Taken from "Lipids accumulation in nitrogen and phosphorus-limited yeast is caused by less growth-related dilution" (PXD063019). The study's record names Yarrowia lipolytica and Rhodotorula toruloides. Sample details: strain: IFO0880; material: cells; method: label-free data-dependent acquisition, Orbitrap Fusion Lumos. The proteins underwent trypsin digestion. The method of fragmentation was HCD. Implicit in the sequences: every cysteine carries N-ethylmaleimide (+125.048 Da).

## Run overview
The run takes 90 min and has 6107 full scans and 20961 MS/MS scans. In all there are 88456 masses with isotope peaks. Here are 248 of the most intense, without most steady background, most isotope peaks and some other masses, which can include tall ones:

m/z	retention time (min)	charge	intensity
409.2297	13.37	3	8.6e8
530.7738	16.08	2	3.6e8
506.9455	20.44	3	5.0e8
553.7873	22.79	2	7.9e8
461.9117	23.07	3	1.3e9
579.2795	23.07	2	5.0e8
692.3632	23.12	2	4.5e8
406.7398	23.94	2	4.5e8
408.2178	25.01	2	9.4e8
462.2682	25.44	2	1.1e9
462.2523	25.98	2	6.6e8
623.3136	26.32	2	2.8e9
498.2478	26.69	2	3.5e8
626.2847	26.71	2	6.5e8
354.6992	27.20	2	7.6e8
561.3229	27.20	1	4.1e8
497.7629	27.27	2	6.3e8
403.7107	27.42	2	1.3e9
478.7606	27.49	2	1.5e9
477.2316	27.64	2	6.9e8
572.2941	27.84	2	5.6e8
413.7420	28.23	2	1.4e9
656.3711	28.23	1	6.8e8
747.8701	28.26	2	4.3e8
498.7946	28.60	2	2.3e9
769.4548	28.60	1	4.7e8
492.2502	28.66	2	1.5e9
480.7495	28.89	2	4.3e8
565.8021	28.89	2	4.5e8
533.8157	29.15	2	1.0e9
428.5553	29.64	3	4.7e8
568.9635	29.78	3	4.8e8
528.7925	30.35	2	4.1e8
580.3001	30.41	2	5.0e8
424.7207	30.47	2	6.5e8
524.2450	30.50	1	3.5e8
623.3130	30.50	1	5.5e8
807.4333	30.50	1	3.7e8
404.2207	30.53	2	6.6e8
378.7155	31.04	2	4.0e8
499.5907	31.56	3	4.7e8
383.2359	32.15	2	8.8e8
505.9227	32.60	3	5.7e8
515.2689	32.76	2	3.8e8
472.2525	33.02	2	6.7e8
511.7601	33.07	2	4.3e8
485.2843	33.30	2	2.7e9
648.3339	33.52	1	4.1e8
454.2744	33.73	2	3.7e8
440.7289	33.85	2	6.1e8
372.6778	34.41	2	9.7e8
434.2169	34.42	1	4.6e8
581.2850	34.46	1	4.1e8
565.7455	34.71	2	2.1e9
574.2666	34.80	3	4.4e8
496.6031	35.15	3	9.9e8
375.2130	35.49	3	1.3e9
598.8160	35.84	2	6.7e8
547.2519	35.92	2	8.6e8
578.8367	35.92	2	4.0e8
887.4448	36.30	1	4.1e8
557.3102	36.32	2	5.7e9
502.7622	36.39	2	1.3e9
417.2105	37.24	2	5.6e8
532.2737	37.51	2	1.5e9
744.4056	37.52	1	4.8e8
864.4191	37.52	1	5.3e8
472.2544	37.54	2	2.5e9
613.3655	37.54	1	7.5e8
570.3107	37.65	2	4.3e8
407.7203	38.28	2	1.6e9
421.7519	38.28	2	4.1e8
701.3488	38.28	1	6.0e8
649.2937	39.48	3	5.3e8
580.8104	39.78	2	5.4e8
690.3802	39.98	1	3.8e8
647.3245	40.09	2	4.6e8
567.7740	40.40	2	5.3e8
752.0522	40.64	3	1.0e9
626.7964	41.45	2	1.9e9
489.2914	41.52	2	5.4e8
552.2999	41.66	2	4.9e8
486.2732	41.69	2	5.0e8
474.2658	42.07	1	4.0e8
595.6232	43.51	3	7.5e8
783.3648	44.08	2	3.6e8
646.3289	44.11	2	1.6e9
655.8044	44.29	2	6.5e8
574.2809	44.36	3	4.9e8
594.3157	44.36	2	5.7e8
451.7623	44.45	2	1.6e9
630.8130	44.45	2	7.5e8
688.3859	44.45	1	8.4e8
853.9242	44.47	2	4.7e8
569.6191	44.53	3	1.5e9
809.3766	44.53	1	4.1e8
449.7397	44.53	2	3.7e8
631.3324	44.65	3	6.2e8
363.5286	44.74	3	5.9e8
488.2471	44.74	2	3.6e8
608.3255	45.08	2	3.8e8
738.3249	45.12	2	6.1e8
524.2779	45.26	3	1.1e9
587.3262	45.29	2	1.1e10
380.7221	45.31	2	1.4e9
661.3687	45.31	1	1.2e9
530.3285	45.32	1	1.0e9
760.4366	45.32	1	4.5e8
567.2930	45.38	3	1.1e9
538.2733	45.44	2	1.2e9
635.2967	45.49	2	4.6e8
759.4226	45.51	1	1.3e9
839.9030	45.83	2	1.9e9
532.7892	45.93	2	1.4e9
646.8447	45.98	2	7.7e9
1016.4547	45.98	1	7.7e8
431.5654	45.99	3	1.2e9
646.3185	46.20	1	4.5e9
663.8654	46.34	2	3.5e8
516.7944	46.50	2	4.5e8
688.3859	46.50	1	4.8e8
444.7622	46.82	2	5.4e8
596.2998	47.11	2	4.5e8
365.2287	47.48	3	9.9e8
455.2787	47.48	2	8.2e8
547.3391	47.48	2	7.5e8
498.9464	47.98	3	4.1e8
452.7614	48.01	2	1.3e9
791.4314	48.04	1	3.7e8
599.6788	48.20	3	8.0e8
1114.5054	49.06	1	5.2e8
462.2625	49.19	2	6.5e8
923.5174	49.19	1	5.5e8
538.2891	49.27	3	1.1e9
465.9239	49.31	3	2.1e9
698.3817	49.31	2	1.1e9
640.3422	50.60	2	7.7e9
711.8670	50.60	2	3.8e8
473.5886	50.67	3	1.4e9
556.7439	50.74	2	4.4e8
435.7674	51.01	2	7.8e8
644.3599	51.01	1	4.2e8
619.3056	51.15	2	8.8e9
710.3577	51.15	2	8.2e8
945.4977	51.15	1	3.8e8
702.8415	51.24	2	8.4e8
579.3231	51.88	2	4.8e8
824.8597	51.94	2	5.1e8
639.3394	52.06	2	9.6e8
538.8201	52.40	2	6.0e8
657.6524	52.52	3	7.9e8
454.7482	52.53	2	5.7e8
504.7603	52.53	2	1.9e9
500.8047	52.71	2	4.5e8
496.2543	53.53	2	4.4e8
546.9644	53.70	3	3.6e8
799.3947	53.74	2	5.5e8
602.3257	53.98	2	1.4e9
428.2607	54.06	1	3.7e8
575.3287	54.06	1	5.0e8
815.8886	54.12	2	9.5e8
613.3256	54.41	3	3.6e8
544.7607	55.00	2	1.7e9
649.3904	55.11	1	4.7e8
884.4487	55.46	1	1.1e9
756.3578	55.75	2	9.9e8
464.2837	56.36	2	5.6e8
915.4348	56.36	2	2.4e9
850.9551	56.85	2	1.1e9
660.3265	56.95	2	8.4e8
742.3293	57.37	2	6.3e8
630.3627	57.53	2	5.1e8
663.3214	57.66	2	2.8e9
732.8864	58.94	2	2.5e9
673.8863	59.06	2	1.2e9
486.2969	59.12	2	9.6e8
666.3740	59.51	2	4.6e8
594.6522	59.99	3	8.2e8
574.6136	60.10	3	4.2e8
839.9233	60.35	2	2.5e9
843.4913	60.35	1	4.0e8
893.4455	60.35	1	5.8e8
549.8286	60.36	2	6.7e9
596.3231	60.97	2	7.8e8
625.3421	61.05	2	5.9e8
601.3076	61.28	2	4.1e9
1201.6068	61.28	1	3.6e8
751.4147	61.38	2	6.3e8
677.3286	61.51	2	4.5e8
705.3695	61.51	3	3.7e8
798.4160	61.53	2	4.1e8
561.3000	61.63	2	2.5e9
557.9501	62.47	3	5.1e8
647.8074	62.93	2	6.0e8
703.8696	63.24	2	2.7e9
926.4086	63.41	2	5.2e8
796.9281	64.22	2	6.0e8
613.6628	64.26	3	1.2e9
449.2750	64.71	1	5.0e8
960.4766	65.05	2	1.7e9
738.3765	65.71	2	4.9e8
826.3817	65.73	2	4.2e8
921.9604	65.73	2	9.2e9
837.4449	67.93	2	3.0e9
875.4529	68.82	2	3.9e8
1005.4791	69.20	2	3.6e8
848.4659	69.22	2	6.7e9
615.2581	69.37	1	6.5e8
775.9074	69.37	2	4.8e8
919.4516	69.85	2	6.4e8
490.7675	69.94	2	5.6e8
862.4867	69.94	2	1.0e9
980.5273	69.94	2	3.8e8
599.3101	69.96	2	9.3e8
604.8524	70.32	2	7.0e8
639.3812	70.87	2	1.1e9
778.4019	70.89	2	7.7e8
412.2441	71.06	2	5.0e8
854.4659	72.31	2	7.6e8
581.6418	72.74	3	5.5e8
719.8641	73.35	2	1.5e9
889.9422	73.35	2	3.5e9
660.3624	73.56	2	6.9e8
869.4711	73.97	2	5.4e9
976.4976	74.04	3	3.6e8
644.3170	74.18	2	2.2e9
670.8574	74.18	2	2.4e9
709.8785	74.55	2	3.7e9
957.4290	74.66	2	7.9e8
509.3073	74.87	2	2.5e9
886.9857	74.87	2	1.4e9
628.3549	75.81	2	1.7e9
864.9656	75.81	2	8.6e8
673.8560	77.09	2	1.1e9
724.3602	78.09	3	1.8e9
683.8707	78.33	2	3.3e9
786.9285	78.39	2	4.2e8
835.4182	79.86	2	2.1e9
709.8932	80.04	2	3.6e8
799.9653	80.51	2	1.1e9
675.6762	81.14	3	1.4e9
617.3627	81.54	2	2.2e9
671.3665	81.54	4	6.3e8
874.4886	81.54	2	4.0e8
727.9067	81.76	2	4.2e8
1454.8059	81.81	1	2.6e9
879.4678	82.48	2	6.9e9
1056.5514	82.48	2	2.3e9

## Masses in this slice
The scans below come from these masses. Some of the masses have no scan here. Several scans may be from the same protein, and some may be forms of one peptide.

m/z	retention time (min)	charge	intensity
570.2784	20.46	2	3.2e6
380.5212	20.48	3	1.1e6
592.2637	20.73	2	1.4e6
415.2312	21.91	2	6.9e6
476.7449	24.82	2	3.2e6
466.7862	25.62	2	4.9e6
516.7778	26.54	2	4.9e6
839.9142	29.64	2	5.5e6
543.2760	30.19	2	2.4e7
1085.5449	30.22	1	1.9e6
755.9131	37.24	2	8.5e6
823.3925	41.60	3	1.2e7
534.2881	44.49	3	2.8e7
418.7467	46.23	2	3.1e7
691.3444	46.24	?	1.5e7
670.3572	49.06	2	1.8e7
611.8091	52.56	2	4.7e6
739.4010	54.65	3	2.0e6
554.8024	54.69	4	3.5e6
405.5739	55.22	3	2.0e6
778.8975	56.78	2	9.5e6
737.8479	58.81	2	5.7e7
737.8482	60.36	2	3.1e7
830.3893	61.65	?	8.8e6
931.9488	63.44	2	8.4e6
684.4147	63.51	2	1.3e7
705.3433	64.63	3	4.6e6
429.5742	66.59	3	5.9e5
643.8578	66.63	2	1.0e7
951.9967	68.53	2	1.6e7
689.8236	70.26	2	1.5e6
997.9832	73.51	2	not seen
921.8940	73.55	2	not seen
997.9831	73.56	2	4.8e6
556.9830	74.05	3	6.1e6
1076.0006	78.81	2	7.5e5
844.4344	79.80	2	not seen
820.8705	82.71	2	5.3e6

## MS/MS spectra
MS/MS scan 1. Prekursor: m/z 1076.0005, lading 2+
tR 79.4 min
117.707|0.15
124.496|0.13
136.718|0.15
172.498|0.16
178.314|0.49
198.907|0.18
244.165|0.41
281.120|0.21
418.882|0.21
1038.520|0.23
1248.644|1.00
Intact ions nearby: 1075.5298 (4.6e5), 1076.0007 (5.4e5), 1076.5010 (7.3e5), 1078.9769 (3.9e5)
Assigned peaks:
244.165 → y2 +PK
1038.520 → y10
1248.644 → y12 +PL
Best match: SLLDDDDEPLGESYGTSIPK (60%)

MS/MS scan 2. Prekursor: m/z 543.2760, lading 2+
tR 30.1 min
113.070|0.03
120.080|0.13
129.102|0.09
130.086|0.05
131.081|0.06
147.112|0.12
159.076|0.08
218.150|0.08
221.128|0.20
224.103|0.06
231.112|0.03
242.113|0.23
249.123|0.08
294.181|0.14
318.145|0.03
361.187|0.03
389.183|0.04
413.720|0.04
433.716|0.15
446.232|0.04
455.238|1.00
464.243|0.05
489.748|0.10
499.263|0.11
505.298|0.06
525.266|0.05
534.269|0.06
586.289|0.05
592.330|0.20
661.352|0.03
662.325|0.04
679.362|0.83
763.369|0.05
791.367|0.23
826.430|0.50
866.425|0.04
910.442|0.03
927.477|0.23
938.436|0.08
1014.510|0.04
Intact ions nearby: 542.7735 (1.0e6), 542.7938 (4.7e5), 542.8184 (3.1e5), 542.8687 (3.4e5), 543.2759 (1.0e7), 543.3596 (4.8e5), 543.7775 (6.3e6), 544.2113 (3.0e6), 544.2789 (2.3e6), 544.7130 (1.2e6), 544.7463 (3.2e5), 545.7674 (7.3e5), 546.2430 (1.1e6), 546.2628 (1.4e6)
Assigned peaks:
147.112 → y1 +K
218.150 → y2 +A
505.298 → y5 +SSI
592.330 → y6 +S
679.362 → y7 +S
826.430 → y8 +F
413.720 → y8++
927.477 → y9 +T
464.243 → y9++
1014.510 → y10 +S
159.076 → b2 +AS
129.102 → y1-H2O
130.086 → y1-NH3
661.352 → y7-H2O
455.238 → y9-H2O++
242.113 → b3-H2O
389.183 → b4-H2O
131.081 → a2
534.269 → parent-H2O++
221.128 → internal TF-CO
231.112 → internal TF-H2O
249.123 → internal TF
120.080 → imm. F
Best match: ASTFSSSSIAK (99%)

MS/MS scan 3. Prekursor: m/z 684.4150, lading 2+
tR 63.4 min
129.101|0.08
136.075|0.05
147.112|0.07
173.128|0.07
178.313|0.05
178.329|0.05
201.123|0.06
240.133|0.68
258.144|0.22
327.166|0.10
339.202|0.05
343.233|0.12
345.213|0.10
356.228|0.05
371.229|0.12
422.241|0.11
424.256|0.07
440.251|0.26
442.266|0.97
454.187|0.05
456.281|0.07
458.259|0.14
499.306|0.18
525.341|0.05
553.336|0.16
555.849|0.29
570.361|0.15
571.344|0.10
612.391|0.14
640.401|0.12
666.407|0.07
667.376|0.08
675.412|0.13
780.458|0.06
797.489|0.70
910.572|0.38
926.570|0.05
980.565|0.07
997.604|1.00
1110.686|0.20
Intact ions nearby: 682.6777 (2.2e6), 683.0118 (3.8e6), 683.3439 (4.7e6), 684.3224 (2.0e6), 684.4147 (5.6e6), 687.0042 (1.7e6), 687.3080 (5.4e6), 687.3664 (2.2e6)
Assigned peaks:
147.112 → y1 +K
345.213 → y3 +PT
442.266 → y4 +P
570.361 → y5 +K
797.489 → y7 +LN
910.572 → y8 +I
997.604 → y9 +S
499.306 → y9++
1110.686 → y10 +L
555.849 → y10++
612.391 → y11++ +L
258.144 → b3 +GSL
371.229 → b4 +L
458.259 → b5 +S
571.344 → b6 +I
926.570 → b9 +LNK
129.101 → y1-H2O
424.256 → y4-H2O
667.376 → y6-NH3
240.133 → b3-H2O
440.251 → b5-H2O
553.336 → b6-H2O
780.458 → b8-H2O
343.233 → a4
675.412 → parent-H2O++
173.128 → internal SL-CO
201.123 → internal SL
356.228 → internal LNK
Best match: GSLLSILNKPPTK (99%)

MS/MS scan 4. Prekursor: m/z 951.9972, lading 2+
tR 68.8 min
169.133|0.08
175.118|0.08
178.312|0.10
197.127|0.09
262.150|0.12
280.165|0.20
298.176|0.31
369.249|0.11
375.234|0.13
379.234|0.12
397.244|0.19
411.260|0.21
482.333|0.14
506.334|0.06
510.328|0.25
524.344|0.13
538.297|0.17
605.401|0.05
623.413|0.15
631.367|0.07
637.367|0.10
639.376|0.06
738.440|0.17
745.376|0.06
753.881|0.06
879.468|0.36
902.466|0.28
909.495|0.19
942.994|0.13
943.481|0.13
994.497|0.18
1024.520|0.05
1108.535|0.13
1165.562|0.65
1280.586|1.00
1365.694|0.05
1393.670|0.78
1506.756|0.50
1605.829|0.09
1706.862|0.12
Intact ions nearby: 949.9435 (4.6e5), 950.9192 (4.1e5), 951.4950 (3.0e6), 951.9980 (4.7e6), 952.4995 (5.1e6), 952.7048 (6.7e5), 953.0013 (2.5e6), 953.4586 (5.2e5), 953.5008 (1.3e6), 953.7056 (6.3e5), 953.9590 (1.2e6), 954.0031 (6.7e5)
Assigned peaks:
175.118 → y1 +R
262.150 → y2 +S
375.234 → y3 +L
538.297 → y4 +Y
637.367 → y5 +V
879.468 → y8 +GGQ
994.497 → y9 +D
1108.535 → y10 +N
1165.562 → y11 +G
1280.586 → y12 +D
1393.670 → y13 +L
1506.756 → y14 +L
753.881 → y14++
1605.829 → y15 +V
1706.862 → y16 +T
902.466 → y17++ +P
197.127 → b2 +VP
298.176 → b3 +T
397.244 → b4 +V
510.328 → b5 +L
623.413 → b6 +L
738.440 → b7 +D
909.495 → b9 +GN
1365.694 → b14
280.165 → b3-H2O
379.234 → b4-H2O
605.401 → b6-H2O
169.133 → a2
369.249 → a4
482.333 → a5
942.994 → parent-H2O++
943.481 → parent-NH3++
411.260 → internal PTVL
524.344 → internal PTVLL
Best match: VPTVLLDGNDGGQVYLSR (99%)

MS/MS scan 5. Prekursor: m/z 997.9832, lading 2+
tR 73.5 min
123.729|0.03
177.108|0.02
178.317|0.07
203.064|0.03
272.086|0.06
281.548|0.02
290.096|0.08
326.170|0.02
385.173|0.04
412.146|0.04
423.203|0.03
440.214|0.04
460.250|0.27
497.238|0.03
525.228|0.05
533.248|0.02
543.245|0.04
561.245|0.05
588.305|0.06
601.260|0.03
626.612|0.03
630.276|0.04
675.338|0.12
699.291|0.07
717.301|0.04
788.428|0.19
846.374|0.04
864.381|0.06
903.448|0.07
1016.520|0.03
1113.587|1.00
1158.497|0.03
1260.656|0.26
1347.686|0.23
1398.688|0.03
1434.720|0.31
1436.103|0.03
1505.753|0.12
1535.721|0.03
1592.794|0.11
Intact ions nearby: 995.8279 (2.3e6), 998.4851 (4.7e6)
Assigned peaks:
460.250 → y4
588.305 → y5 +Q
675.338 → y6 +S
788.428 → y7 +L
903.448 → y8 +D
1016.520 → y9 +L
1113.587 → y10 +P
1260.656 → y11 +F
1347.686 → y12 +S
1434.720 → y13 +S
1505.753 → y14 +A
1592.794 → y15 +S
203.064 → b2 +SD
290.096 → b3 +S
561.245 → b6 +LSA
1535.721 → b15
272.086 → b3-H2O
385.173 → b4-H2O
543.245 → b6-H2O
630.276 → b7-H2O
717.301 → b8-H2O
864.381 → b9-H2O
326.170 → internal PLD
Best match: SDSLSASSFPLDLSQPTSR (99%)

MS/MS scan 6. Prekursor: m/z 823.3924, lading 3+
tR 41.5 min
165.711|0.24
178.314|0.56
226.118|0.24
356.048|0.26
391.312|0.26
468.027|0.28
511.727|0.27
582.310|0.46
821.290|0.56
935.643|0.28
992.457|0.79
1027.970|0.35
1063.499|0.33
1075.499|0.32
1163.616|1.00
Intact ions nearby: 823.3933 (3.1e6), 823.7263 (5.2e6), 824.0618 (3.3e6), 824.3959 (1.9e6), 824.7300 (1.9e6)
Assigned peaks:
1163.616 → y12
582.310 → y12++
992.457 → y19++
1027.970 → y20++ +A
1063.499 → y21++ +A
1075.499 → b11
226.118 → b3-H2O
Best match: AATVAAPNYSEDDPPSGSGHNVLAK (60%)

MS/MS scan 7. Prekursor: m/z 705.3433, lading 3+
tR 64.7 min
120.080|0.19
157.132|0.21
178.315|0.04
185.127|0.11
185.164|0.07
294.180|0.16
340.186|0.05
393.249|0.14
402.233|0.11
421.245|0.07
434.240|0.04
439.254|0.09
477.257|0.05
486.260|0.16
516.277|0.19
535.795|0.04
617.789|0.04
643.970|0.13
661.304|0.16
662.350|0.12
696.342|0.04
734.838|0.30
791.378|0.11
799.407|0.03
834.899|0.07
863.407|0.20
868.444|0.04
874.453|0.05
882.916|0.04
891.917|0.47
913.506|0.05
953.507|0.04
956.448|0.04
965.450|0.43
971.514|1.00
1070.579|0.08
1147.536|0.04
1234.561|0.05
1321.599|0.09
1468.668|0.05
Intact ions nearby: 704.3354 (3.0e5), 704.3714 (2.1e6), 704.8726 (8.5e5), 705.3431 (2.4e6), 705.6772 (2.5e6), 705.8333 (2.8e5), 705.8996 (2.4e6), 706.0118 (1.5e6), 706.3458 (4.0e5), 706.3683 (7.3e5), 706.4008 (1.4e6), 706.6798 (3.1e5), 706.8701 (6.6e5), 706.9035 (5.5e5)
Assigned peaks:
402.233 → y4
662.350 → y6 +PY
799.407 → y7 +H
1147.536 → y11
1234.561 → y12 +S
617.789 → y12++
1321.599 → y13 +S
661.304 → y13++
1468.668 → y14 +F
734.838 → y14++
791.378 → y15++ +L
834.899 → y16++ +S
863.407 → y17++ +G
891.917 → y18++ +G
965.450 → y19++ +F
643.970 → y19+++
185.127 → b2 +AL
956.448 → y9-NH3
882.916 → y18-H2O++
157.132 → a2
120.080 → imm. F
Best match: ALFGGSLFSSSSSSHPYPASK (99%)

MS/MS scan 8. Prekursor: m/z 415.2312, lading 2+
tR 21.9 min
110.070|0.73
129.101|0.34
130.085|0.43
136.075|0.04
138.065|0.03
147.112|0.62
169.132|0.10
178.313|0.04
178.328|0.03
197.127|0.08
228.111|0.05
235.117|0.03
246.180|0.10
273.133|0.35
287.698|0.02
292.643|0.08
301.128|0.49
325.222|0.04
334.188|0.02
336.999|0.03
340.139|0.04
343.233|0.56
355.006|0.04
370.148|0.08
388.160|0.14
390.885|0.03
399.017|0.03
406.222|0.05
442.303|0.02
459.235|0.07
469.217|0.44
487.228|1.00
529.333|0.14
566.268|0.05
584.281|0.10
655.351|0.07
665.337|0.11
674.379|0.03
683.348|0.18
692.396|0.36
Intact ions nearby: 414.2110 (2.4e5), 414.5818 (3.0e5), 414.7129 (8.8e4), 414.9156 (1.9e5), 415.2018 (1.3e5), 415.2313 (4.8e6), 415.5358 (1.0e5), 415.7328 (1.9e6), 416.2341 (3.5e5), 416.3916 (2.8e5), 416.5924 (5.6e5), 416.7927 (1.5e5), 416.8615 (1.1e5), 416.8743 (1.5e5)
Assigned peaks:
147.112 → y1 +K
246.180 → y2 +V
343.233 → y3 +P
442.303 → y4 +V
529.333 → y5 +S
692.396 → y6 +Y
301.128 → b2 +HY
388.160 → b3 +S
487.228 → b4 +V
584.281 → b5 +P
292.643 → b5++
683.348 → b6 +V
129.101 → y1-H2O
130.085 → y1-NH3
325.222 → y3-H2O
674.379 → y6-H2O
370.148 → b3-H2O
469.217 → b4-H2O
566.268 → b5-H2O
665.337 → b6-H2O
273.133 → a2
459.235 → a4
655.351 → a6
406.222 → parent-H2O++
169.132 → internal VP-CO
197.127 → internal VP
110.070 → imm. H
136.075 → imm. Y
Best match: HYSVPVK (99%)

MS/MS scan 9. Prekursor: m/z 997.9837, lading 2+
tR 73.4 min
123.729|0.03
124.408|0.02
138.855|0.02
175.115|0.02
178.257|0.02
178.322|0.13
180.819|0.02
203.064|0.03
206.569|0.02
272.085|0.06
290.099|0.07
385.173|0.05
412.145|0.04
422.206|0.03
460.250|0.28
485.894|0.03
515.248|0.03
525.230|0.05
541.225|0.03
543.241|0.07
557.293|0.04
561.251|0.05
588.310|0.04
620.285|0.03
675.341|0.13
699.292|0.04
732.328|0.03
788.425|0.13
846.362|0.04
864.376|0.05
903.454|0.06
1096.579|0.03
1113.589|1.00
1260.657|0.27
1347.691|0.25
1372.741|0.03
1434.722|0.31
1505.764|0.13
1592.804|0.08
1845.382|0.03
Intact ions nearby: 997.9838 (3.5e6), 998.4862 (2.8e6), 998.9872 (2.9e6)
The same precursor as scan 5 and at about the same time. Shared peaks include that scan's y7, y8, y10, y11, y12, y13, y14 and y15.
Assigned peaks:
460.250 → y4
588.310 → y5 +Q
675.341 → y6 +S
788.425 → y7 +L
903.454 → y8 +D
1113.589 → y10 +PL
557.293 → y10++
1260.657 → y11 +F
1347.691 → y12 +S
1434.722 → y13 +S
1505.764 → y14 +A
1592.804 → y15 +S
203.064 → b2 +SD
290.099 → b3 +S
561.251 → b6 +LSA
272.085 → b3-H2O
385.173 → b4-H2O
543.241 → b6-H2O
864.376 → b9-H2O
Best match: SDSLSASSFPLDLSQPTSR (99%)

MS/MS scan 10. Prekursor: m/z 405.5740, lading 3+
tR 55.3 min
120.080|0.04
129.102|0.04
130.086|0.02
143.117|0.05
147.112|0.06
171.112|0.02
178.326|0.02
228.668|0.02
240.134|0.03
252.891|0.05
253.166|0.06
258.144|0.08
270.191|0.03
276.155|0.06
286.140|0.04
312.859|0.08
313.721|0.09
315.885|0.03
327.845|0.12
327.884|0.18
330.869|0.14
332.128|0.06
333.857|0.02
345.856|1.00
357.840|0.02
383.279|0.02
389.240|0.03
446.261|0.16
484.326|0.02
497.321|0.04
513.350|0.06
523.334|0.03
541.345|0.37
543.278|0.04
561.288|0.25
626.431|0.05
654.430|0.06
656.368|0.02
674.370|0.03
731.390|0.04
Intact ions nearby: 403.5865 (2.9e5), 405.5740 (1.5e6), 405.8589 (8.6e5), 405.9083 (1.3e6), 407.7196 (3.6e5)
Assigned peaks:
147.112 → y1 +K
276.155 → y2 +E
389.240 → y3 +L
446.261 → y4 +G
561.288 → y5 +D
674.370 → y6 +L
731.390 → y7 +G
270.191 → b2 +LR
383.279 → b3 +L
484.326 → b4 +T
541.345 → b5 +G
654.430 → b6 +L
129.102 → y1-H2O
130.086 → y1-NH3
258.144 → y2-H2O
543.278 → y5-H2O
656.368 → y6-H2O
253.166 → b2-NH3
523.334 → b5-H2O
513.350 → a5
626.431 → a6
286.140 → internal GLD
Best match: LRLTGLDGLEK (99%)

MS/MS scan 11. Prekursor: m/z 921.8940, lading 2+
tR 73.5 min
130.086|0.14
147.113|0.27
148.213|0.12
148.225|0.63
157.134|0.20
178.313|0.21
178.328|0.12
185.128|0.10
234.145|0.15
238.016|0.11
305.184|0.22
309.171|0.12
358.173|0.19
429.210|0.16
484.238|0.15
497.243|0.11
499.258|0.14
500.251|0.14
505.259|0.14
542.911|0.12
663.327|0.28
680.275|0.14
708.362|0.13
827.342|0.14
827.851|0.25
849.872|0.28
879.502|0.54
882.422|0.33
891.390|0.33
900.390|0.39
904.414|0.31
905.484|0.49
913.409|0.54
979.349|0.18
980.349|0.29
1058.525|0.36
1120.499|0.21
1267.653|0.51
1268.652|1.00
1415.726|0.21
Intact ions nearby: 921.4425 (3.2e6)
Assigned peaks: -
Best match: unidentified

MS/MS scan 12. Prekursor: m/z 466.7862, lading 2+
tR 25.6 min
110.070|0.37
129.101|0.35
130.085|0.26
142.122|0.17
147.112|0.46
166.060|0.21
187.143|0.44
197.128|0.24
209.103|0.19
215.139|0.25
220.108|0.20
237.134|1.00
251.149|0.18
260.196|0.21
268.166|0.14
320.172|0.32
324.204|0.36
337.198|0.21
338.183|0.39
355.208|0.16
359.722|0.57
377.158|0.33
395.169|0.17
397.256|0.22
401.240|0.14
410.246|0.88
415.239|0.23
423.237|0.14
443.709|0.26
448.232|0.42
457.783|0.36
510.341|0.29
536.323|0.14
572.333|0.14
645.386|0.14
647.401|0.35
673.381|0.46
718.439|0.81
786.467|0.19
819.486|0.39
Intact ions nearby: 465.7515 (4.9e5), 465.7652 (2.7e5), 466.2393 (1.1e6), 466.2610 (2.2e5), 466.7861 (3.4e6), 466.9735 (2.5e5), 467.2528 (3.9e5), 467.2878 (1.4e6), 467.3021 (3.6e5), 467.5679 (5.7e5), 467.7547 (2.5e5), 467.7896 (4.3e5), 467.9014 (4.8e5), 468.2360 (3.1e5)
Assigned peaks:
147.112 → y1 +K
260.196 → y2 +I
397.256 → y3 +H
510.341 → y4 +L
647.401 → y5 +H
324.204 → y5++
718.439 → y6 +A
359.722 → y6++
819.486 → y7 +T
410.246 → y7++
215.139 → b2 +LT
423.237 → b4 +AH
536.323 → b5 +L
673.381 → b6 +H
337.198 → b6++
786.467 → b7 +I
129.101 → y1-H2O
130.085 → y1-NH3
401.240 → y7-H2O++
197.128 → b2-H2O
268.166 → b3-H2O
187.143 → a2
645.386 → a6
457.783 → parent-H2O++
209.103 → internal AH
251.149 → internal HL
110.070 → imm. H
Best match: LTAHLHIK (99%)

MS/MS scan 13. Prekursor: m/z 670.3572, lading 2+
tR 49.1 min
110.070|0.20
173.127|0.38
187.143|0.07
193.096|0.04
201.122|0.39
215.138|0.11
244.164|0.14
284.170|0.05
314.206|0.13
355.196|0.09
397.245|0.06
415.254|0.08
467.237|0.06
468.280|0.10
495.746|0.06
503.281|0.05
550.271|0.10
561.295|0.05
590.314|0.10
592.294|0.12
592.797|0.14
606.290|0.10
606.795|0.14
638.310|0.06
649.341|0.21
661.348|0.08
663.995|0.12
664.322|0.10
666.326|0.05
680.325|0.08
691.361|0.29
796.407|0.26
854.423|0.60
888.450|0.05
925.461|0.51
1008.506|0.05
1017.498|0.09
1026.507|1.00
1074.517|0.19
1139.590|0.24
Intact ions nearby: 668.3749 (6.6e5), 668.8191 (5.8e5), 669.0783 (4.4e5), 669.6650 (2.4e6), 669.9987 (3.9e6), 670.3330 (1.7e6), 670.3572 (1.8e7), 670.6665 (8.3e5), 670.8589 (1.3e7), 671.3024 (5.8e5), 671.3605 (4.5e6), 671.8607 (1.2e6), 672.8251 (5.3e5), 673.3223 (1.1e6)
Assigned peaks:
244.164 → y2 +PK
503.281 → y5 +TSA
590.314 → y6 +S
691.361 → y7 +T
854.423 → y8 +Y
925.461 → y9 +A
1026.507 → y10 +T
1139.590 → y11 +I
201.122 → b2 +SL
314.206 → b3 +I
415.254 → b4 +T
1008.506 → y10-H2O
561.295 → y11-H2O++
397.245 → b4-H2O
468.280 → b5-H2O
173.127 → a2
661.348 → parent-H2O++
187.143 → internal IT-CO
215.138 → internal IT
Best match: SLITAYTSTSAPK (99%)

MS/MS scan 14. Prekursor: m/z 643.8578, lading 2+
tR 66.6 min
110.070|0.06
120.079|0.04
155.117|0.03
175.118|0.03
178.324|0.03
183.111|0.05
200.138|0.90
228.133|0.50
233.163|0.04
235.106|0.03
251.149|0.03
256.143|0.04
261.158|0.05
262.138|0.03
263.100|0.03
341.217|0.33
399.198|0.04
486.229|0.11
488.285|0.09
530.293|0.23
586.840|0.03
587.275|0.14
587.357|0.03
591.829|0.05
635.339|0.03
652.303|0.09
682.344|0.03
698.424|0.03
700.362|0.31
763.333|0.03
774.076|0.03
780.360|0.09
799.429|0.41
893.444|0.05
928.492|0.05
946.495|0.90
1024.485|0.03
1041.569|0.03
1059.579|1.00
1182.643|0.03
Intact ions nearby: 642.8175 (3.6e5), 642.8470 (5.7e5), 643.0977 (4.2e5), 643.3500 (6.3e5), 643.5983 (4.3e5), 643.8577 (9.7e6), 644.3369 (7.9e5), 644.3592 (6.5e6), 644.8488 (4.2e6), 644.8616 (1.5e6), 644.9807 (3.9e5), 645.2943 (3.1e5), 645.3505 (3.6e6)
Assigned peaks:
262.138 → y2 +DK
399.198 → y3 +H
486.229 → y4 +S
587.275 → y5 +T
700.362 → y6 +L
799.429 → y7 +V
946.495 → y8 +F
1059.579 → y9 +L
530.293 → y9++
586.840 → y10++ +I
228.133 → b2 +NI
341.217 → b3 +L
488.285 → b4 +F
587.357 → b5 +V
682.344 → y6-H2O
928.492 → y8-H2O
1041.569 → y9-H2O
200.138 → a2
635.339 → parent-NH3++
233.163 → internal LF-CO
261.158 → internal LF
110.070 → imm. H
120.079 → imm. F
Best match: NILFVLTSHDK (99%)

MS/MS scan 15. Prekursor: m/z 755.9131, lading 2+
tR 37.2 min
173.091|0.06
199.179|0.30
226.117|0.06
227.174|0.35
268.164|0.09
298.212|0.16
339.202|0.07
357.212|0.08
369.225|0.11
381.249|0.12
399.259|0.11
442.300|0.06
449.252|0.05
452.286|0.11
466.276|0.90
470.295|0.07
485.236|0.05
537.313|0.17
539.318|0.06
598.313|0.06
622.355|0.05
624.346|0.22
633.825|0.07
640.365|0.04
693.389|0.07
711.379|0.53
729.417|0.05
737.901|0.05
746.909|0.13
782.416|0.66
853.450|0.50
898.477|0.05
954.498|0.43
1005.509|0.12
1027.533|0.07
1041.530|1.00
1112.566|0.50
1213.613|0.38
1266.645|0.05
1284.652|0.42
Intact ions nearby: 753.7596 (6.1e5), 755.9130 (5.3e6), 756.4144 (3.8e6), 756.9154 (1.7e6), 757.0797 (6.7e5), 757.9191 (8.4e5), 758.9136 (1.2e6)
Assigned peaks:
369.225 → y3 +PPR
466.276 → y4 +P
537.313 → y5 +A
624.346 → y6 +S
711.379 → y7 +S
782.416 → y8 +A
853.450 → y9 +A
954.498 → y10 +T
1041.530 → y11 +S
1112.566 → y12 +A
1213.613 → y13 +T
1284.652 → y14 +A
227.174 → b2 +LL
298.212 → b3 +A
399.259 → b4 +T
470.295 → b5 +A
729.417 → b8 +STA
449.252 → y4-NH3
1266.645 → y14-H2O
633.825 → y14-H2O++
381.249 → b4-H2O
452.286 → b5-H2O
539.318 → b6-H2O
640.365 → b7-H2O
1027.533 → b12-H2O
199.179 → a2
442.300 → a5
746.909 → parent-H2O++
173.091 → internal AT
357.212 → internal LATA
Best match: LLATASTAASSAPPPR (99%)

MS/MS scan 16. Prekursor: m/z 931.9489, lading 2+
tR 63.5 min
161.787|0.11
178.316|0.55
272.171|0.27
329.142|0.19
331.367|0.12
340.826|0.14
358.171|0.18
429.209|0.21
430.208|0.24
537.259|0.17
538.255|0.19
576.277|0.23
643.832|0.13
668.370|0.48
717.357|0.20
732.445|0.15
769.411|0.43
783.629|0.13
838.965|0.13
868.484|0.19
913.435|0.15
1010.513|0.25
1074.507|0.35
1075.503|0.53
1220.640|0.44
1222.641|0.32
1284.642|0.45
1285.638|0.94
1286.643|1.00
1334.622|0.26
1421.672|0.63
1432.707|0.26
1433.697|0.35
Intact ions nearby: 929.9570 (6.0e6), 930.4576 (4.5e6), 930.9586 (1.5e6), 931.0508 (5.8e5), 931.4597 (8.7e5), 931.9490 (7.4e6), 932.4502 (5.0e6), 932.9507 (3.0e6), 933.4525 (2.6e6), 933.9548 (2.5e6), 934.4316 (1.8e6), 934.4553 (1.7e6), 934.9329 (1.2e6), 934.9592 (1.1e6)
Assigned peaks: -
Best match: not identified

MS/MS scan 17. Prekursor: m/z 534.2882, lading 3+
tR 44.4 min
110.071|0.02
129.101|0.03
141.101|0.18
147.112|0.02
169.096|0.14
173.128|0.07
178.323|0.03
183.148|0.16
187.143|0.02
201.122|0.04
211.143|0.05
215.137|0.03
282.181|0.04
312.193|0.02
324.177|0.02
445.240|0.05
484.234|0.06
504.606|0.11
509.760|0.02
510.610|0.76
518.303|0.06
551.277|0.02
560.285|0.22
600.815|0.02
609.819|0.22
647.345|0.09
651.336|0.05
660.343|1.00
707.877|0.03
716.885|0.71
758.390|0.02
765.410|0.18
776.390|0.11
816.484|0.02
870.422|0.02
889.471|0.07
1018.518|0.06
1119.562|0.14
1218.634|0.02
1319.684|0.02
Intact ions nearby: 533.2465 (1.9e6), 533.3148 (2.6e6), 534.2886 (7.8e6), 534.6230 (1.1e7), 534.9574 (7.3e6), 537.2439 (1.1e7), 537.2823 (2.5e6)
Assigned peaks:
147.112 → y1 +K
518.303 → y4 +SQR
647.345 → y5 +E
324.177 → y5++
776.390 → y6 +E
889.471 → y7 +L
445.240 → y7++
1018.518 → y8 +E
509.760 → y8++
1119.562 → y9 +T
560.285 → y9++
1218.634 → y10 +V
609.819 → y10++
1319.684 → y11 +T
660.343 → y11++
716.885 → y12++ +I
765.410 → y13++ +P
510.610 → y13+++
169.096 → b2 +AP
282.181 → b3 +I
129.101 → y1-H2O
551.277 → y9-H2O++
600.815 → y10-H2O++
651.336 → y11-H2O++
707.877 → y12-H2O++
141.101 → a2
173.128 → internal TV-CO
183.148 → internal PI-CO
187.143 → internal IT-CO
201.122 → internal TV
211.143 → internal PI
215.137 → internal IT
312.193 → internal PIT
Best match: APITVTELEESQRK (99%)

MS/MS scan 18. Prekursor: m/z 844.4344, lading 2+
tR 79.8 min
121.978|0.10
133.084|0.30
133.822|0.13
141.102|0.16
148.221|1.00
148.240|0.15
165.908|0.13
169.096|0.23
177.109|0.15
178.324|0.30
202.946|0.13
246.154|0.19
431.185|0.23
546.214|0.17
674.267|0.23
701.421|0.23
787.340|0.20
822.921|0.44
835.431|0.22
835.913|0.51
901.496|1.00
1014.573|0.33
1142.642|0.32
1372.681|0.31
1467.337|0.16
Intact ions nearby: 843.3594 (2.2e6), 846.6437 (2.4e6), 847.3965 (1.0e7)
Assigned peaks:
246.154 → y2 +AR
701.421 → y7
901.496 → y9 +AE
1014.573 → y10 +I
1142.642 → y11 +Q
1372.681 → y13 +DD
169.096 → b2 +PA
431.185 → b4 +FD
546.214 → b5 +D
674.267 → b6 +Q
787.340 → b7 +I
141.102 → a2
835.431 → parent-H2O++
835.913 → parent-NH3++
Best match: PAFDDQIAEAATLVAR (99%)

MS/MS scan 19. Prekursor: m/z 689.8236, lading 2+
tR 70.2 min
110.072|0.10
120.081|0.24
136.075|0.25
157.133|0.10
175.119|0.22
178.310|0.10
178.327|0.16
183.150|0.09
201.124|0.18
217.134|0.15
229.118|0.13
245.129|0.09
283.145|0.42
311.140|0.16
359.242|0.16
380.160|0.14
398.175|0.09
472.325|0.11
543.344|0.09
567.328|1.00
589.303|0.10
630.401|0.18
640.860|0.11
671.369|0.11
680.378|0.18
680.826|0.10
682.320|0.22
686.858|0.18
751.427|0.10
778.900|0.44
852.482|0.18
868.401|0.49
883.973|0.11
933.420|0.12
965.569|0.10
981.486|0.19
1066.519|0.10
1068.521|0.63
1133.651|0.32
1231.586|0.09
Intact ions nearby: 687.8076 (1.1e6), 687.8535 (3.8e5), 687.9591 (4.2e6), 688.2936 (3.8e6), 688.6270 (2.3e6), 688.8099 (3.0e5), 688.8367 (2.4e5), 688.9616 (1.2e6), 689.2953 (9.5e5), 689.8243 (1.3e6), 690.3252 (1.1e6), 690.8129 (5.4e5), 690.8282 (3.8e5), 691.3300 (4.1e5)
Assigned peaks:
175.119 → y1 +R
682.320 → y6
868.401 → y7 +W
981.486 → y8 +L
1068.521 → y9 +S
1231.586 → y10 +Y
311.140 → b2 +FY
398.175 → b3 +S
380.160 → b3-H2O
283.145 → a2
680.826 → parent-H2O++
201.124 → internal SL
120.081 → imm. F
136.075 → imm. Y
Best match: FYSLWDTGYAR (99%)

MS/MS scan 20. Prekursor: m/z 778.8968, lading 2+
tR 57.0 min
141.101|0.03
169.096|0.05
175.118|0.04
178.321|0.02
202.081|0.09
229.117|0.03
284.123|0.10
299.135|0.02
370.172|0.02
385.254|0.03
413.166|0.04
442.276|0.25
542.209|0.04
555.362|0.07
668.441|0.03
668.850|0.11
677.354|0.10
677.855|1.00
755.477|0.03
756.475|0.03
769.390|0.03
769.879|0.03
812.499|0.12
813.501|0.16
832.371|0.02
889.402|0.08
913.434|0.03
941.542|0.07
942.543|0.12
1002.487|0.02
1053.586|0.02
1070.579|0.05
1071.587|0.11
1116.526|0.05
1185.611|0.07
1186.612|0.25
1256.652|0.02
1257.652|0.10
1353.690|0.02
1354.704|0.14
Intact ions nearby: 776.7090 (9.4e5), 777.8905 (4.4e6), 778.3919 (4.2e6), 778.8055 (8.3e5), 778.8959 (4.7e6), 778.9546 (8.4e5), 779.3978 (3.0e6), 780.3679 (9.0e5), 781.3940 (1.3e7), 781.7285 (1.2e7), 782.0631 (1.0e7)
Assigned peaks:
175.118 → y1 +R
385.254 → y3 +PI
442.276 → y4 +G
555.362 → y5 +I
668.441 → y6 +L
755.477 → y7 +S
812.499 → y8 +G
941.542 → y9 +E
1070.579 → y10 +E
1185.611 → y11 +D
1256.652 → y12 +A
1353.690 → y13 +P
677.354 → y13++
202.081 → b2 +SN
299.135 → b3 +P
370.172 → b4 +A
284.123 → internal PAD
413.166 → internal PADE
542.209 → internal PADEE
677.855 → y13++ iso1
756.475 → y7 iso1
813.501 → y8 iso1
942.543 → y9 iso1
1071.587 → y10 iso1
1186.612 → y11 iso1
1257.652 → y12 iso1
1354.704 → y13 iso1
Best match: SNPADEEGSLIGPIR with an M+2 precursor (99%)

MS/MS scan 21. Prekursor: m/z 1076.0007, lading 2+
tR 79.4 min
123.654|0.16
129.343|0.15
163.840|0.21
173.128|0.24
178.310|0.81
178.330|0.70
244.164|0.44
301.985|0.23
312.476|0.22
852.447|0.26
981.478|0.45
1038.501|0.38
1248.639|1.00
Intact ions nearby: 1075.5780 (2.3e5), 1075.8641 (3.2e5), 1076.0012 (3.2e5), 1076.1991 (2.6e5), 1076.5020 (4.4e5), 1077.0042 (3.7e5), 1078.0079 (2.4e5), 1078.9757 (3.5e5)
Assigned peaks:
244.164 → y2 +PK
852.447 → y8
981.478 → y9 +E
1038.501 → y10 +G
1248.639 → y12 +PL
173.128 → a2
Best match: SLLDDDDEPLGESYGTSIPK (90%)

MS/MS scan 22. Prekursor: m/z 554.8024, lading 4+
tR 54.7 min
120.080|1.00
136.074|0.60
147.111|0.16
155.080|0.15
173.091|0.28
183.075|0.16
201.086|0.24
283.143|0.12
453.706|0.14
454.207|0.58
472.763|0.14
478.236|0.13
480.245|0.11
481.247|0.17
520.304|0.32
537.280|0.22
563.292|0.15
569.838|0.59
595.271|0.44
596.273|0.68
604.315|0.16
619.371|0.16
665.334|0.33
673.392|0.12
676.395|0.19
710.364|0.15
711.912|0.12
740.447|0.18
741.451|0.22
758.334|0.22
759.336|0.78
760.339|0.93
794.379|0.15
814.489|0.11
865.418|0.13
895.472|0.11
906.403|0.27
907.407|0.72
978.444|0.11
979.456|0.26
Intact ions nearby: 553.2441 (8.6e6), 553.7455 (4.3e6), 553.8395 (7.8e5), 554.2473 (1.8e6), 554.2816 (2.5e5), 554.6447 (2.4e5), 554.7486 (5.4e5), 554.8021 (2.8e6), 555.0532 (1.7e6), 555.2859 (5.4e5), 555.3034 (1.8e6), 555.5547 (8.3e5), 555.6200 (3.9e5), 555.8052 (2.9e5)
Assigned peaks:
537.280 → y4
665.334 → y5 +Q
794.379 → y6 +E
865.418 → y7 +A
979.456 → y8 +N
814.489 → b7
520.304 → b9++ +PQ
569.838 → b10++ +V
619.371 → b11++ +V
676.395 → b12++ +N
711.912 → b13++ +A
120.080 → imm. F
Best match: HQKPPIIPQVVNAEQTNFR (90%)

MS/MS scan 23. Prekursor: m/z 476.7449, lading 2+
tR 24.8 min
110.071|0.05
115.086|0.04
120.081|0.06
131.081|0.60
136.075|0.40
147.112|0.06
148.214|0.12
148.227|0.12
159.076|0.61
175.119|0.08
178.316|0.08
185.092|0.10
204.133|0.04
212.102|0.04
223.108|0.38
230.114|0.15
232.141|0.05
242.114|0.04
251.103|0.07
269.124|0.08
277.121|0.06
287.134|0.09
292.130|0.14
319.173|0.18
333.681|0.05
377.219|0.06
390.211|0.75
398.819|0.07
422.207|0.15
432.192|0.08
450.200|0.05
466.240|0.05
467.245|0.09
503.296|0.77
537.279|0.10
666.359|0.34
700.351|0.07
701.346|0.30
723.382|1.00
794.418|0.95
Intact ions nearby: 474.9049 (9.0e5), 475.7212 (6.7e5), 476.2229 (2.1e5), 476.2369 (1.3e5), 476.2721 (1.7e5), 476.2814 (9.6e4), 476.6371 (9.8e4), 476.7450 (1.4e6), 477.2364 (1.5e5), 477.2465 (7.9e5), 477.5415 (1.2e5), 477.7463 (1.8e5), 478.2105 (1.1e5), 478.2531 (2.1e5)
Assigned peaks:
175.119 → y1 +R
232.141 → y2 +G
319.173 → y3 +S
390.211 → y4 +A
503.296 → y5 +I
666.359 → y6 +Y
333.681 → y6++
723.382 → y7 +G
794.418 → y8 +A
159.076 → b2 +SA
230.114 → b3 +A
287.134 → b4 +G
450.200 → b5 +Y
212.102 → b3-H2O
269.124 → b4-H2O
432.192 → b5-H2O
131.081 → a2
422.207 → a5
292.130 → internal AGY
136.075 → imm. Y
Best match: SAAGYIASGR (99%)

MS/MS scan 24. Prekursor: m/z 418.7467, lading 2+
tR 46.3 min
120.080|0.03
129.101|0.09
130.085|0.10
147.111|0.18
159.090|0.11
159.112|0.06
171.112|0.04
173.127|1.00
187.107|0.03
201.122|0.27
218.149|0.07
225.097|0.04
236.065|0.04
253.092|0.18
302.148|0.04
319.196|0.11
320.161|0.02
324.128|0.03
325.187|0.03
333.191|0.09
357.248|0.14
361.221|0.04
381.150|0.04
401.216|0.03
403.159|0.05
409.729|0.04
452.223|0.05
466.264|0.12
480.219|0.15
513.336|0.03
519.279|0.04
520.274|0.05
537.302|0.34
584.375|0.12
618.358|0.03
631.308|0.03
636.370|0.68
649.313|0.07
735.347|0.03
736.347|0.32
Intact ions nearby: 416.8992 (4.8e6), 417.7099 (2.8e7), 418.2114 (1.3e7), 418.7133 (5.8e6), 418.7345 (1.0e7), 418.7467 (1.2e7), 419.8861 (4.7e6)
Assigned peaks:
147.111 → y1 +K
218.149 → y2 +A
319.196 → y3 +T
466.264 → y4 +F
537.302 → y5 +A
636.370 → y6 +V
201.122 → b2 +SL
129.101 → y1-H2O
130.085 → y1-NH3
520.274 → y5-NH3
618.358 → y6-H2O
173.127 → a2
171.112 → internal VA
302.148 → internal AFT-H2O
320.161 → internal AFT
120.080 → imm. F
Best match: SLVAFTAK (99%)

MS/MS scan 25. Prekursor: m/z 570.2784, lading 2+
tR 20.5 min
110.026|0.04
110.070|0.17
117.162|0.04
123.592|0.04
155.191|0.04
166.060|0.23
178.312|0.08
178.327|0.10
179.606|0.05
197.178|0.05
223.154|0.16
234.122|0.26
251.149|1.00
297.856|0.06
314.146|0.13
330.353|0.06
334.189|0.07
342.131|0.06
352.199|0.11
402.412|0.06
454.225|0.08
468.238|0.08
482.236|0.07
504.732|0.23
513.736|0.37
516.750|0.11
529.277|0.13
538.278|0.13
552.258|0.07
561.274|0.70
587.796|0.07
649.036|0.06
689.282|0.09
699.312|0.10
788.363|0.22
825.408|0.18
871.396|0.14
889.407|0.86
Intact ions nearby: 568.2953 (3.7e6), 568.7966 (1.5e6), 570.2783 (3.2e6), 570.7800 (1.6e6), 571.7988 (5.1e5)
Assigned peaks:
314.146 → y3 +HSA
689.282 → y6 +VM[Oxidation]E
788.363 → y7 +V
889.407 → y8 +T
513.736 → y9++ +H
251.149 → b2 +LH
352.199 → b3 +T
482.236 → b8++
825.408 → y8-CH4SO
871.396 → y8-H2O
504.732 → y9-H2O++
334.189 → b3-H2O
516.750 → b9-H2O++
223.154 → a2
538.278 → parent-CH4SO++
561.274 → parent-H2O++
110.070 → imm. H
Best match: LHTVVM[Oxidation]EHSA (99%)

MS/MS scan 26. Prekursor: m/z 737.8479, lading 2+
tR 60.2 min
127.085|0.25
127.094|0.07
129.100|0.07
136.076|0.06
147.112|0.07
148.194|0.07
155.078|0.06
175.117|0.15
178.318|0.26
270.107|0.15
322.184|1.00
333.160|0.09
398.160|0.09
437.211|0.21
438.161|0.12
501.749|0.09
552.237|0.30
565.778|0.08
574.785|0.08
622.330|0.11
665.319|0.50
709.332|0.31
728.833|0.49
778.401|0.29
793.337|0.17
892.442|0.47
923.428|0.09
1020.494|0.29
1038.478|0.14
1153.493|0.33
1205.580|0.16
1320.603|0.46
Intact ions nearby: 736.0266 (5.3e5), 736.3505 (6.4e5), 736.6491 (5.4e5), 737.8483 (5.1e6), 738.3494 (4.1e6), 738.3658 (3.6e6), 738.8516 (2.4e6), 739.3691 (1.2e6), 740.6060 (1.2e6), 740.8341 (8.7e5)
Assigned peaks:
175.117 → y1 +R
322.184 → y2 +F
437.211 → y3 +D
552.237 → y4 +D
665.319 → y5 +I
778.401 → y6 +I
892.442 → y7 +N
1020.494 → y8 +Q
574.785 → y9++ +Q
1205.580 → y10 +G
1320.603 → y11 +D
709.332 → y12++ +P
155.078 → b2 +GP
270.107 → b3 +D
1038.478 → b10
1153.493 → b11 +D
501.749 → y8-H2O++
565.778 → y9-H2O++
438.161 → b5-NH3
793.337 → b8-NH3
127.085 → a2
728.833 → parent-H2O++
Best match: GPDGQQNIIDDFR (99%)

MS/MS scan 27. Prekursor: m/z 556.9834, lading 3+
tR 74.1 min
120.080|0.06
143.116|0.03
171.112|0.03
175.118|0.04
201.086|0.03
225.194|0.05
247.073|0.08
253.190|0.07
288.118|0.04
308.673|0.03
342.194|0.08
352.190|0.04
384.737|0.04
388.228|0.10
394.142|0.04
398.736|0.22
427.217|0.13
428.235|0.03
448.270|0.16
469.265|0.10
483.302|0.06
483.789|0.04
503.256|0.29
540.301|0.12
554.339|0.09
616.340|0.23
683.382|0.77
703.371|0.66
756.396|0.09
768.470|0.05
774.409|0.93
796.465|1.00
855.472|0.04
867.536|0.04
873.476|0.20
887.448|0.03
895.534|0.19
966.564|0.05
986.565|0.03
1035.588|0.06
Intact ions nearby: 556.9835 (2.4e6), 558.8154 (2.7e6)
Assigned peaks:
175.118 → y1 +R
388.228 → y3 +NV
503.256 → y4 +D
616.340 → y5 +L
308.673 → y5++
703.371 → y6 +S
352.190 → y6++
774.409 → y7 +A
873.476 → y8 +V
986.565 → y9 +L
483.302 → b4
554.339 → b5 +A
683.382 → b6 +E
342.194 → b6++
796.465 → b7 +L
398.736 → b7++
895.534 → b8 +V
448.270 → b8++
966.564 → b9 +A
483.789 → b9++
756.396 → y7-H2O
855.472 → y8-H2O
428.235 → y8-H2O++
1035.588 → b10-H2O
768.470 → a7
867.536 → a8
143.116 → internal VA-CO
171.112 → internal VA
201.086 → internal AE
Best match: RQVVAELVASLDNVR (99%)

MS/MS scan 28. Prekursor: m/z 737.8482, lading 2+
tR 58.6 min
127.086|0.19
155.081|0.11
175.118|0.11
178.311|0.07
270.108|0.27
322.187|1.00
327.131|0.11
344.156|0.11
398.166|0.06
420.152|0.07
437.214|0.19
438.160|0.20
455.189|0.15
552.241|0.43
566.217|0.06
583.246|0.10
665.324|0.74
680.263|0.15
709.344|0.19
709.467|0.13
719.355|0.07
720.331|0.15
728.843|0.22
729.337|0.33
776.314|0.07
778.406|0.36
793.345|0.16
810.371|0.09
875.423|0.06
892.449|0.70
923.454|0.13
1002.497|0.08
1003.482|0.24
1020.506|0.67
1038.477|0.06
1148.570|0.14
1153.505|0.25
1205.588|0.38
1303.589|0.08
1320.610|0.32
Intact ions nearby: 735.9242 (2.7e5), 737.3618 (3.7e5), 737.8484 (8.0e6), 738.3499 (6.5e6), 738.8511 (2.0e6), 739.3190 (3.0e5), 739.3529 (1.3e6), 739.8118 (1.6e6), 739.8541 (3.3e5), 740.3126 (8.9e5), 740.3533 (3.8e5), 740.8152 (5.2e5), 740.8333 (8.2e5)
Same precursor as scan 26, but 2 min earlier. The peaks in common include scan 26's y4, y5, y6, y7, y8, y10, y11 and y12++.
Assigned peaks:
175.118 → y1 +R
322.187 → y2 +F
437.214 → y3 +D
552.241 → y4 +D
665.324 → y5 +I
778.406 → y6 +I
892.449 → y7 +N
1020.506 → y8 +Q
1148.570 → y9 +Q
1205.588 → y10 +G
1320.610 → y11 +D
709.344 → y12++ +P
155.081 → b2 +GP
270.108 → b3 +D
327.131 → b4 +G
455.189 → b5 +Q
583.246 → b6 +Q
810.371 → b8 +NI
923.454 → b9 +I
1038.477 → b10 +D
1153.505 → b11 +D
875.423 → y7-NH3
1002.497 → y8-H2O
1003.482 → y8-NH3
1303.589 → y11-NH3
438.160 → b5-NH3
566.217 → b6-NH3
680.263 → b7-NH3
793.345 → b8-NH3
127.086 → a2
728.843 → parent-H2O++
729.337 → parent-NH3++
398.166 → internal PDGQ
Best match: GPDGQQNIIDDFR (99%)

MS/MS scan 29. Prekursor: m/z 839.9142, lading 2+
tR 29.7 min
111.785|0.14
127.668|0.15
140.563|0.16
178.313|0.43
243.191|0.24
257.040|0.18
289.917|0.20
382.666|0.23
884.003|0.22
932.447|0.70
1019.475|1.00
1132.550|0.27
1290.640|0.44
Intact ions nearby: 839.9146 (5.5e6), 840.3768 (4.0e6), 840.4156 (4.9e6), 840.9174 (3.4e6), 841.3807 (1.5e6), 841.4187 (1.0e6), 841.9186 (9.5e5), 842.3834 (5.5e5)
Assigned peaks:
932.447 → y10
1019.475 → y11 +S
1132.550 → y12 +L
1290.640 → y14 +SA
Best match: TSTVSALSGGSSTNGPQK (60%)

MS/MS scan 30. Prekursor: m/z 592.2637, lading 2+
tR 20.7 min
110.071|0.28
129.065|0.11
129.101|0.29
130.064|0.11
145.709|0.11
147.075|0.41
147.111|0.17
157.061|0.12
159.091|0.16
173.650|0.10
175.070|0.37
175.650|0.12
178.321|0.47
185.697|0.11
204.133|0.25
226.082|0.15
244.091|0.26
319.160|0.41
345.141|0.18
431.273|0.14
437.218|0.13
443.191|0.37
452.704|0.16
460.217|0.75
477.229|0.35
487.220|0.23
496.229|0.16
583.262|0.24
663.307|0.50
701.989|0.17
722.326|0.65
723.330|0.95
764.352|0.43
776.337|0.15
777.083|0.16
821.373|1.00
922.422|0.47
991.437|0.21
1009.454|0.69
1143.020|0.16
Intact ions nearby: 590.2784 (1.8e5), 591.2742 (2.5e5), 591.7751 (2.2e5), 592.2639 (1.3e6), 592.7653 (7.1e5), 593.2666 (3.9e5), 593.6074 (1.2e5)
Assigned peaks:
147.111 → y1 +K
204.133 → y2 +G
319.160 → y3 +N[Deamidated]
477.229 → y5 +SA
663.307 → y6 +W
764.352 → y7 +T
821.373 → y8 +G
922.422 → y9 +T
1009.454 → y10 +S
175.070 → b2 +SS
129.101 → y1-H2O
991.437 → y10-H2O
496.229 → y10-H2O++
157.061 → b2-H2O
244.091 → b3-H2O
345.141 → b4-H2O
147.075 → a2
583.262 → parent-H2O++
159.091 → imm. W
Best match: SSSTGTWSAN[Deamidated]GK (98%)

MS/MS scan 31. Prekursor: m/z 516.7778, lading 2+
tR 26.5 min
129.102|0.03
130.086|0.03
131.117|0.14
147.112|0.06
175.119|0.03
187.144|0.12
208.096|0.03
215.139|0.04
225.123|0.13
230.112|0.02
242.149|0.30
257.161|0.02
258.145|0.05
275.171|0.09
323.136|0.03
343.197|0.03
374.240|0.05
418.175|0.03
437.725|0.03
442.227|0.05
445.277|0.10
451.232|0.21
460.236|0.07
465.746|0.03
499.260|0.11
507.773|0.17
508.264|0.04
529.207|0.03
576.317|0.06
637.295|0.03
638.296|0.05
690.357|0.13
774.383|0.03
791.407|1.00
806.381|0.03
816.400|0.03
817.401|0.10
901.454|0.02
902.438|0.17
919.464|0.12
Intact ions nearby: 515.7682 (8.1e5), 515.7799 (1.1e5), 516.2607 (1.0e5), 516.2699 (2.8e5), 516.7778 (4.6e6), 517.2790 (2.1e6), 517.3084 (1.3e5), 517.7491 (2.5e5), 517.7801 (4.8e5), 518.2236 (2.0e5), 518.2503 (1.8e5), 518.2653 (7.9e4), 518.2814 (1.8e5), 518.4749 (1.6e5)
Assigned peaks:
147.112 → y1 +K
275.171 → y2 +Q
374.240 → y3 +V
445.277 → y4 +A
576.317 → y5 +M
690.357 → y6 +N
791.407 → y7 +T
919.464 → y8 +Q
460.236 → y8++
242.149 → b2 +IQ
343.197 → b3 +T
129.102 → y1-H2O
130.086 → y1-NH3
257.161 → y2-H2O
258.145 → y2-NH3
774.383 → y7-NH3
901.454 → y8-H2O
902.438 → y8-NH3
451.232 → y8-H2O++
225.123 → b2-NH3
507.773 → parent-H2O++
508.264 → parent-NH3++
230.112 → internal QT
418.175 → internal TNMA
Best match: IQTNMAVQK (99%)

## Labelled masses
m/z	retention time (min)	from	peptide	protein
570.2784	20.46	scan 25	LHTVVM[Oxidation]EHSA	Adenylyl cyclase-associated protein (A0A2T0A6Z2)
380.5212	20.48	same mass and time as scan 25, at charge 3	LHTVVM[Oxidation]EHSA	Adenylyl cyclase-associated protein (A0A2T0A6Z2)
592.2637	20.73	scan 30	SSSTGTWSAN[Deamidated]GK	methionine--tRNA ligase (A0A0K3CBL9)
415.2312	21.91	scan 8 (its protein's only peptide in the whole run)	HYSVPVK	FGENESH: predicted gene_5.623 protein (A0A0K3CF63) (rests on one peptide)
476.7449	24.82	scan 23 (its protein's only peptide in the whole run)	SAAGYIASGR	Uncharacterized protein (A0A0K3C9L1) (rests on one peptide)
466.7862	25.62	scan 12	LTAHLHIK	methionine--tRNA ligase (A0A0K3CBL9)
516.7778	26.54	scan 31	IQTNMAVQK	Transport protein particle complex subunit (A0A0K3CC45)
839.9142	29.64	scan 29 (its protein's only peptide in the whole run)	TSTVSALSGGSSTNGPQK (uncertain)	Autophagy-related protein 4 (A0A2T0AEQ9), if the peptide is right (rests on one peptide)
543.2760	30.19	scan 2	ASTFSSSSIAK	BY PROTMAP: gi|472580947|gb|EMS18708.1| RNA binding protein Nrd1 [Rhodosporidium toruloides NP11] gi|647402671|emb|CDR48885.1| RHTO0S21e00958g1_1 [Rhodosporidium toruloides] (A0A0K3CGQ8)
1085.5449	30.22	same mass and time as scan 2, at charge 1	ASTFSSSSIAK	BY PROTMAP: gi|472580947|gb|EMS18708.1| RNA binding protein Nrd1 [Rhodosporidium toruloides NP11] gi|647402671|emb|CDR48885.1| RHTO0S21e00958g1_1 [Rhodosporidium toruloides] (A0A0K3CGQ8)
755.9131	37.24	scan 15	LLATASTAASSAPPPR	BY PROTMAP: gi|472580947|gb|EMS18708.1| RNA binding protein Nrd1 [Rhodosporidium toruloides NP11] gi|647402671|emb|CDR48885.1| RHTO0S21e00958g1_1 [Rhodosporidium toruloides] (A0A0K3CGQ8)
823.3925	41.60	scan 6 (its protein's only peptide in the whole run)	AATVAAPNYSEDDPPSGSGHNVLAK (uncertain)	BY PROTMAP: gi|647397374|emb|CDR40350.1| RHTO0S05e02102g1_1 [Rhodosporidium toruloides] (A0A0K3CGJ1), if the peptide is right (rests on one peptide)
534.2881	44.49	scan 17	APITVTELEESQRK	Dcp2, box A domain-domain containing protein (A0A0K3CPX9)
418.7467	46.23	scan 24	SLVAFTAK	Proteophosphoglycan ppg4 (A0A2S9ZW92)
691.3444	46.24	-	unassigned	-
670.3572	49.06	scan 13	SLITAYTSTSAPK	Transport protein particle complex subunit (A0A0K3CC45)
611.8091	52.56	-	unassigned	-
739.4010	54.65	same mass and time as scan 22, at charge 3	HQKPPIIPQVVNAEQTNFR	non-specific serine/threonine protein kinase (A0A0K3CNI5)
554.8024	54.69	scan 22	HQKPPIIPQVVNAEQTNFR	non-specific serine/threonine protein kinase (A0A0K3CNI5)
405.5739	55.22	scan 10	LRLTGLDGLEK	Muniscin C-terminal mu homology domain-domain containing protein (A0A2S9ZZ47)
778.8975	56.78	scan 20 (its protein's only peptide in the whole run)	SNPADEEGSLIGPIR with an M+2 precursor	dynamin GTPase (A0A511KQ26) (rests on one peptide)
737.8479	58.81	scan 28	GPDGQQNIIDDFR	Dolichyl-diphosphooligosaccharide--protein glycosyltransferase subunit STT3 (A0A061BJS2)
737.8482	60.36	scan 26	GPDGQQNIIDDFR	Dolichyl-diphosphooligosaccharide--protein glycosyltransferase subunit STT3 (A0A061BJS2)
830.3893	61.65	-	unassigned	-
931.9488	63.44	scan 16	unassigned	-
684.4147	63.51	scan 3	GSLLSILNKPPTK	Dcp2, box A domain-domain containing protein (A0A0K3CPX9)
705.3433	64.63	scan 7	ALFGGSLFSSSSSSHPYPASK	non-specific serine/threonine protein kinase (A0A0K3CNI5)
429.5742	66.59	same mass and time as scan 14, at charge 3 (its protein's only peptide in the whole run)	NILFVLTSHDK	D-lactate dehydratase (A0A2T0AG24) (rests on one peptide)
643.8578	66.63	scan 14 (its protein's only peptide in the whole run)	NILFVLTSHDK	D-lactate dehydratase (A0A2T0AG24) (rests on one peptide)
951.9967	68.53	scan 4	VPTVLLDGNDGGQVYLSR	Adenylyl cyclase-associated protein (A0A2T0A6Z2)
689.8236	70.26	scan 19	FYSLWDTGYAR	Dolichyl-diphosphooligosaccharide--protein glycosyltransferase subunit STT3 (A0A061BJS2)
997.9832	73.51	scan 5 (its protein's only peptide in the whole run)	SDSLSASSFPLDLSQPTSR	BY PROTMAP: gi|647400760|emb|CDR46505.1| RHTO0S12e05248g1_1 [Rhodosporidium toruloides] (A0A0K3CNR7) (rests on one peptide)
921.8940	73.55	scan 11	unassigned	-
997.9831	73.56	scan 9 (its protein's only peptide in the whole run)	SDSLSASSFPLDLSQPTSR	BY PROTMAP: gi|647400760|emb|CDR46505.1| RHTO0S12e05248g1_1 [Rhodosporidium toruloides] (A0A0K3CNR7) (rests on one peptide)
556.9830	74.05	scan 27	RQVVAELVASLDNVR	Proteophosphoglycan ppg4 (A0A2S9ZW92)
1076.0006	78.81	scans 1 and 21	SLLDDDDEPLGESYGTSIPK	Muniscin C-terminal mu homology domain-domain containing protein (A0A2S9ZZ47)
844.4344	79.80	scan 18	PAFDDQIAEAATLVAR	Proteophosphoglycan ppg4 (A0A2S9ZW92)
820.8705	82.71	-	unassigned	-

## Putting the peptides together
- Scans 2 and 15: 2 peptides of BY PROTMAP: gi|472580947|gb|EMS18708.1| RNA binding protein Nrd1 [Rhodosporidium toruloides NP11] gi|647402671|emb|CDR48885.1| RHTO0S21e00958g1_1 [Rhodosporidium toruloides] (FGENESH: predicted gene_9.81, A0A0K3CGQ8). These scans cover residues 159-169 and 174-189 of its 622 residues.
- Scans 3 and 17: 2 peptides of Dcp2, box A domain-domain containing protein (FGENESH: predicted gene_15.185, A0A0K3CPX9). These scans cover residues 568-581 and 683-695 of its 855 residues.
- Scans 4 and 25: 2 peptides of Adenylyl cyclase-associated protein (AAT19DRAFT_15337, A0A2T0A6Z2). These scans cover residues 452-469 and 516-525 of its 525 residues.
- Scans 7 and 22: 2 peptides of non-specific serine/threonine protein kinase (FGENESH: predicted gene_12.273, A0A0K3CNI5). These scans cover residues 243-263 and 712-730 of its 811 residues.
- Scans 10 and 21: 2 peptides of Muniscin C-terminal mu homology domain-domain containing protein (AAT19DRAFT_10565, A0A2S9ZZ47). These scans cover residues 520-539 and 758-768 of its 974 residues. Scan 1 may belong here too.
- Scans 12 and 30: 2 peptides of methionine--tRNA ligase (FGENESH: predicted gene_3.344, A0A0K3CBL9). These scans cover residues 224-231 and 246-257 of its 710 residues.
- Scans 13 and 31: 2 peptides of Transport protein particle complex subunit (FGENESH: predicted gene_3.504, A0A0K3CC45). These scans cover residues 218-230 and 282-290 of its 1432 residues.
- Scans 18, 24 and 27: 3 peptides of Proteophosphoglycan ppg4 (AAT19DRAFT_11672, A0A2S9ZW92). These scans cover residues 25-40, 93-107 and 194-201 of its 465 residues.
- Scans 19, 26 and 28: 2 peptides of Dolichyl-diphosphooligosaccharide--protein glycosyltransferase subunit STT3 (RHTO0S_16e02586g, A0A061BJS2). These scans cover residues 340-350 and 558-570 of its 795 residues.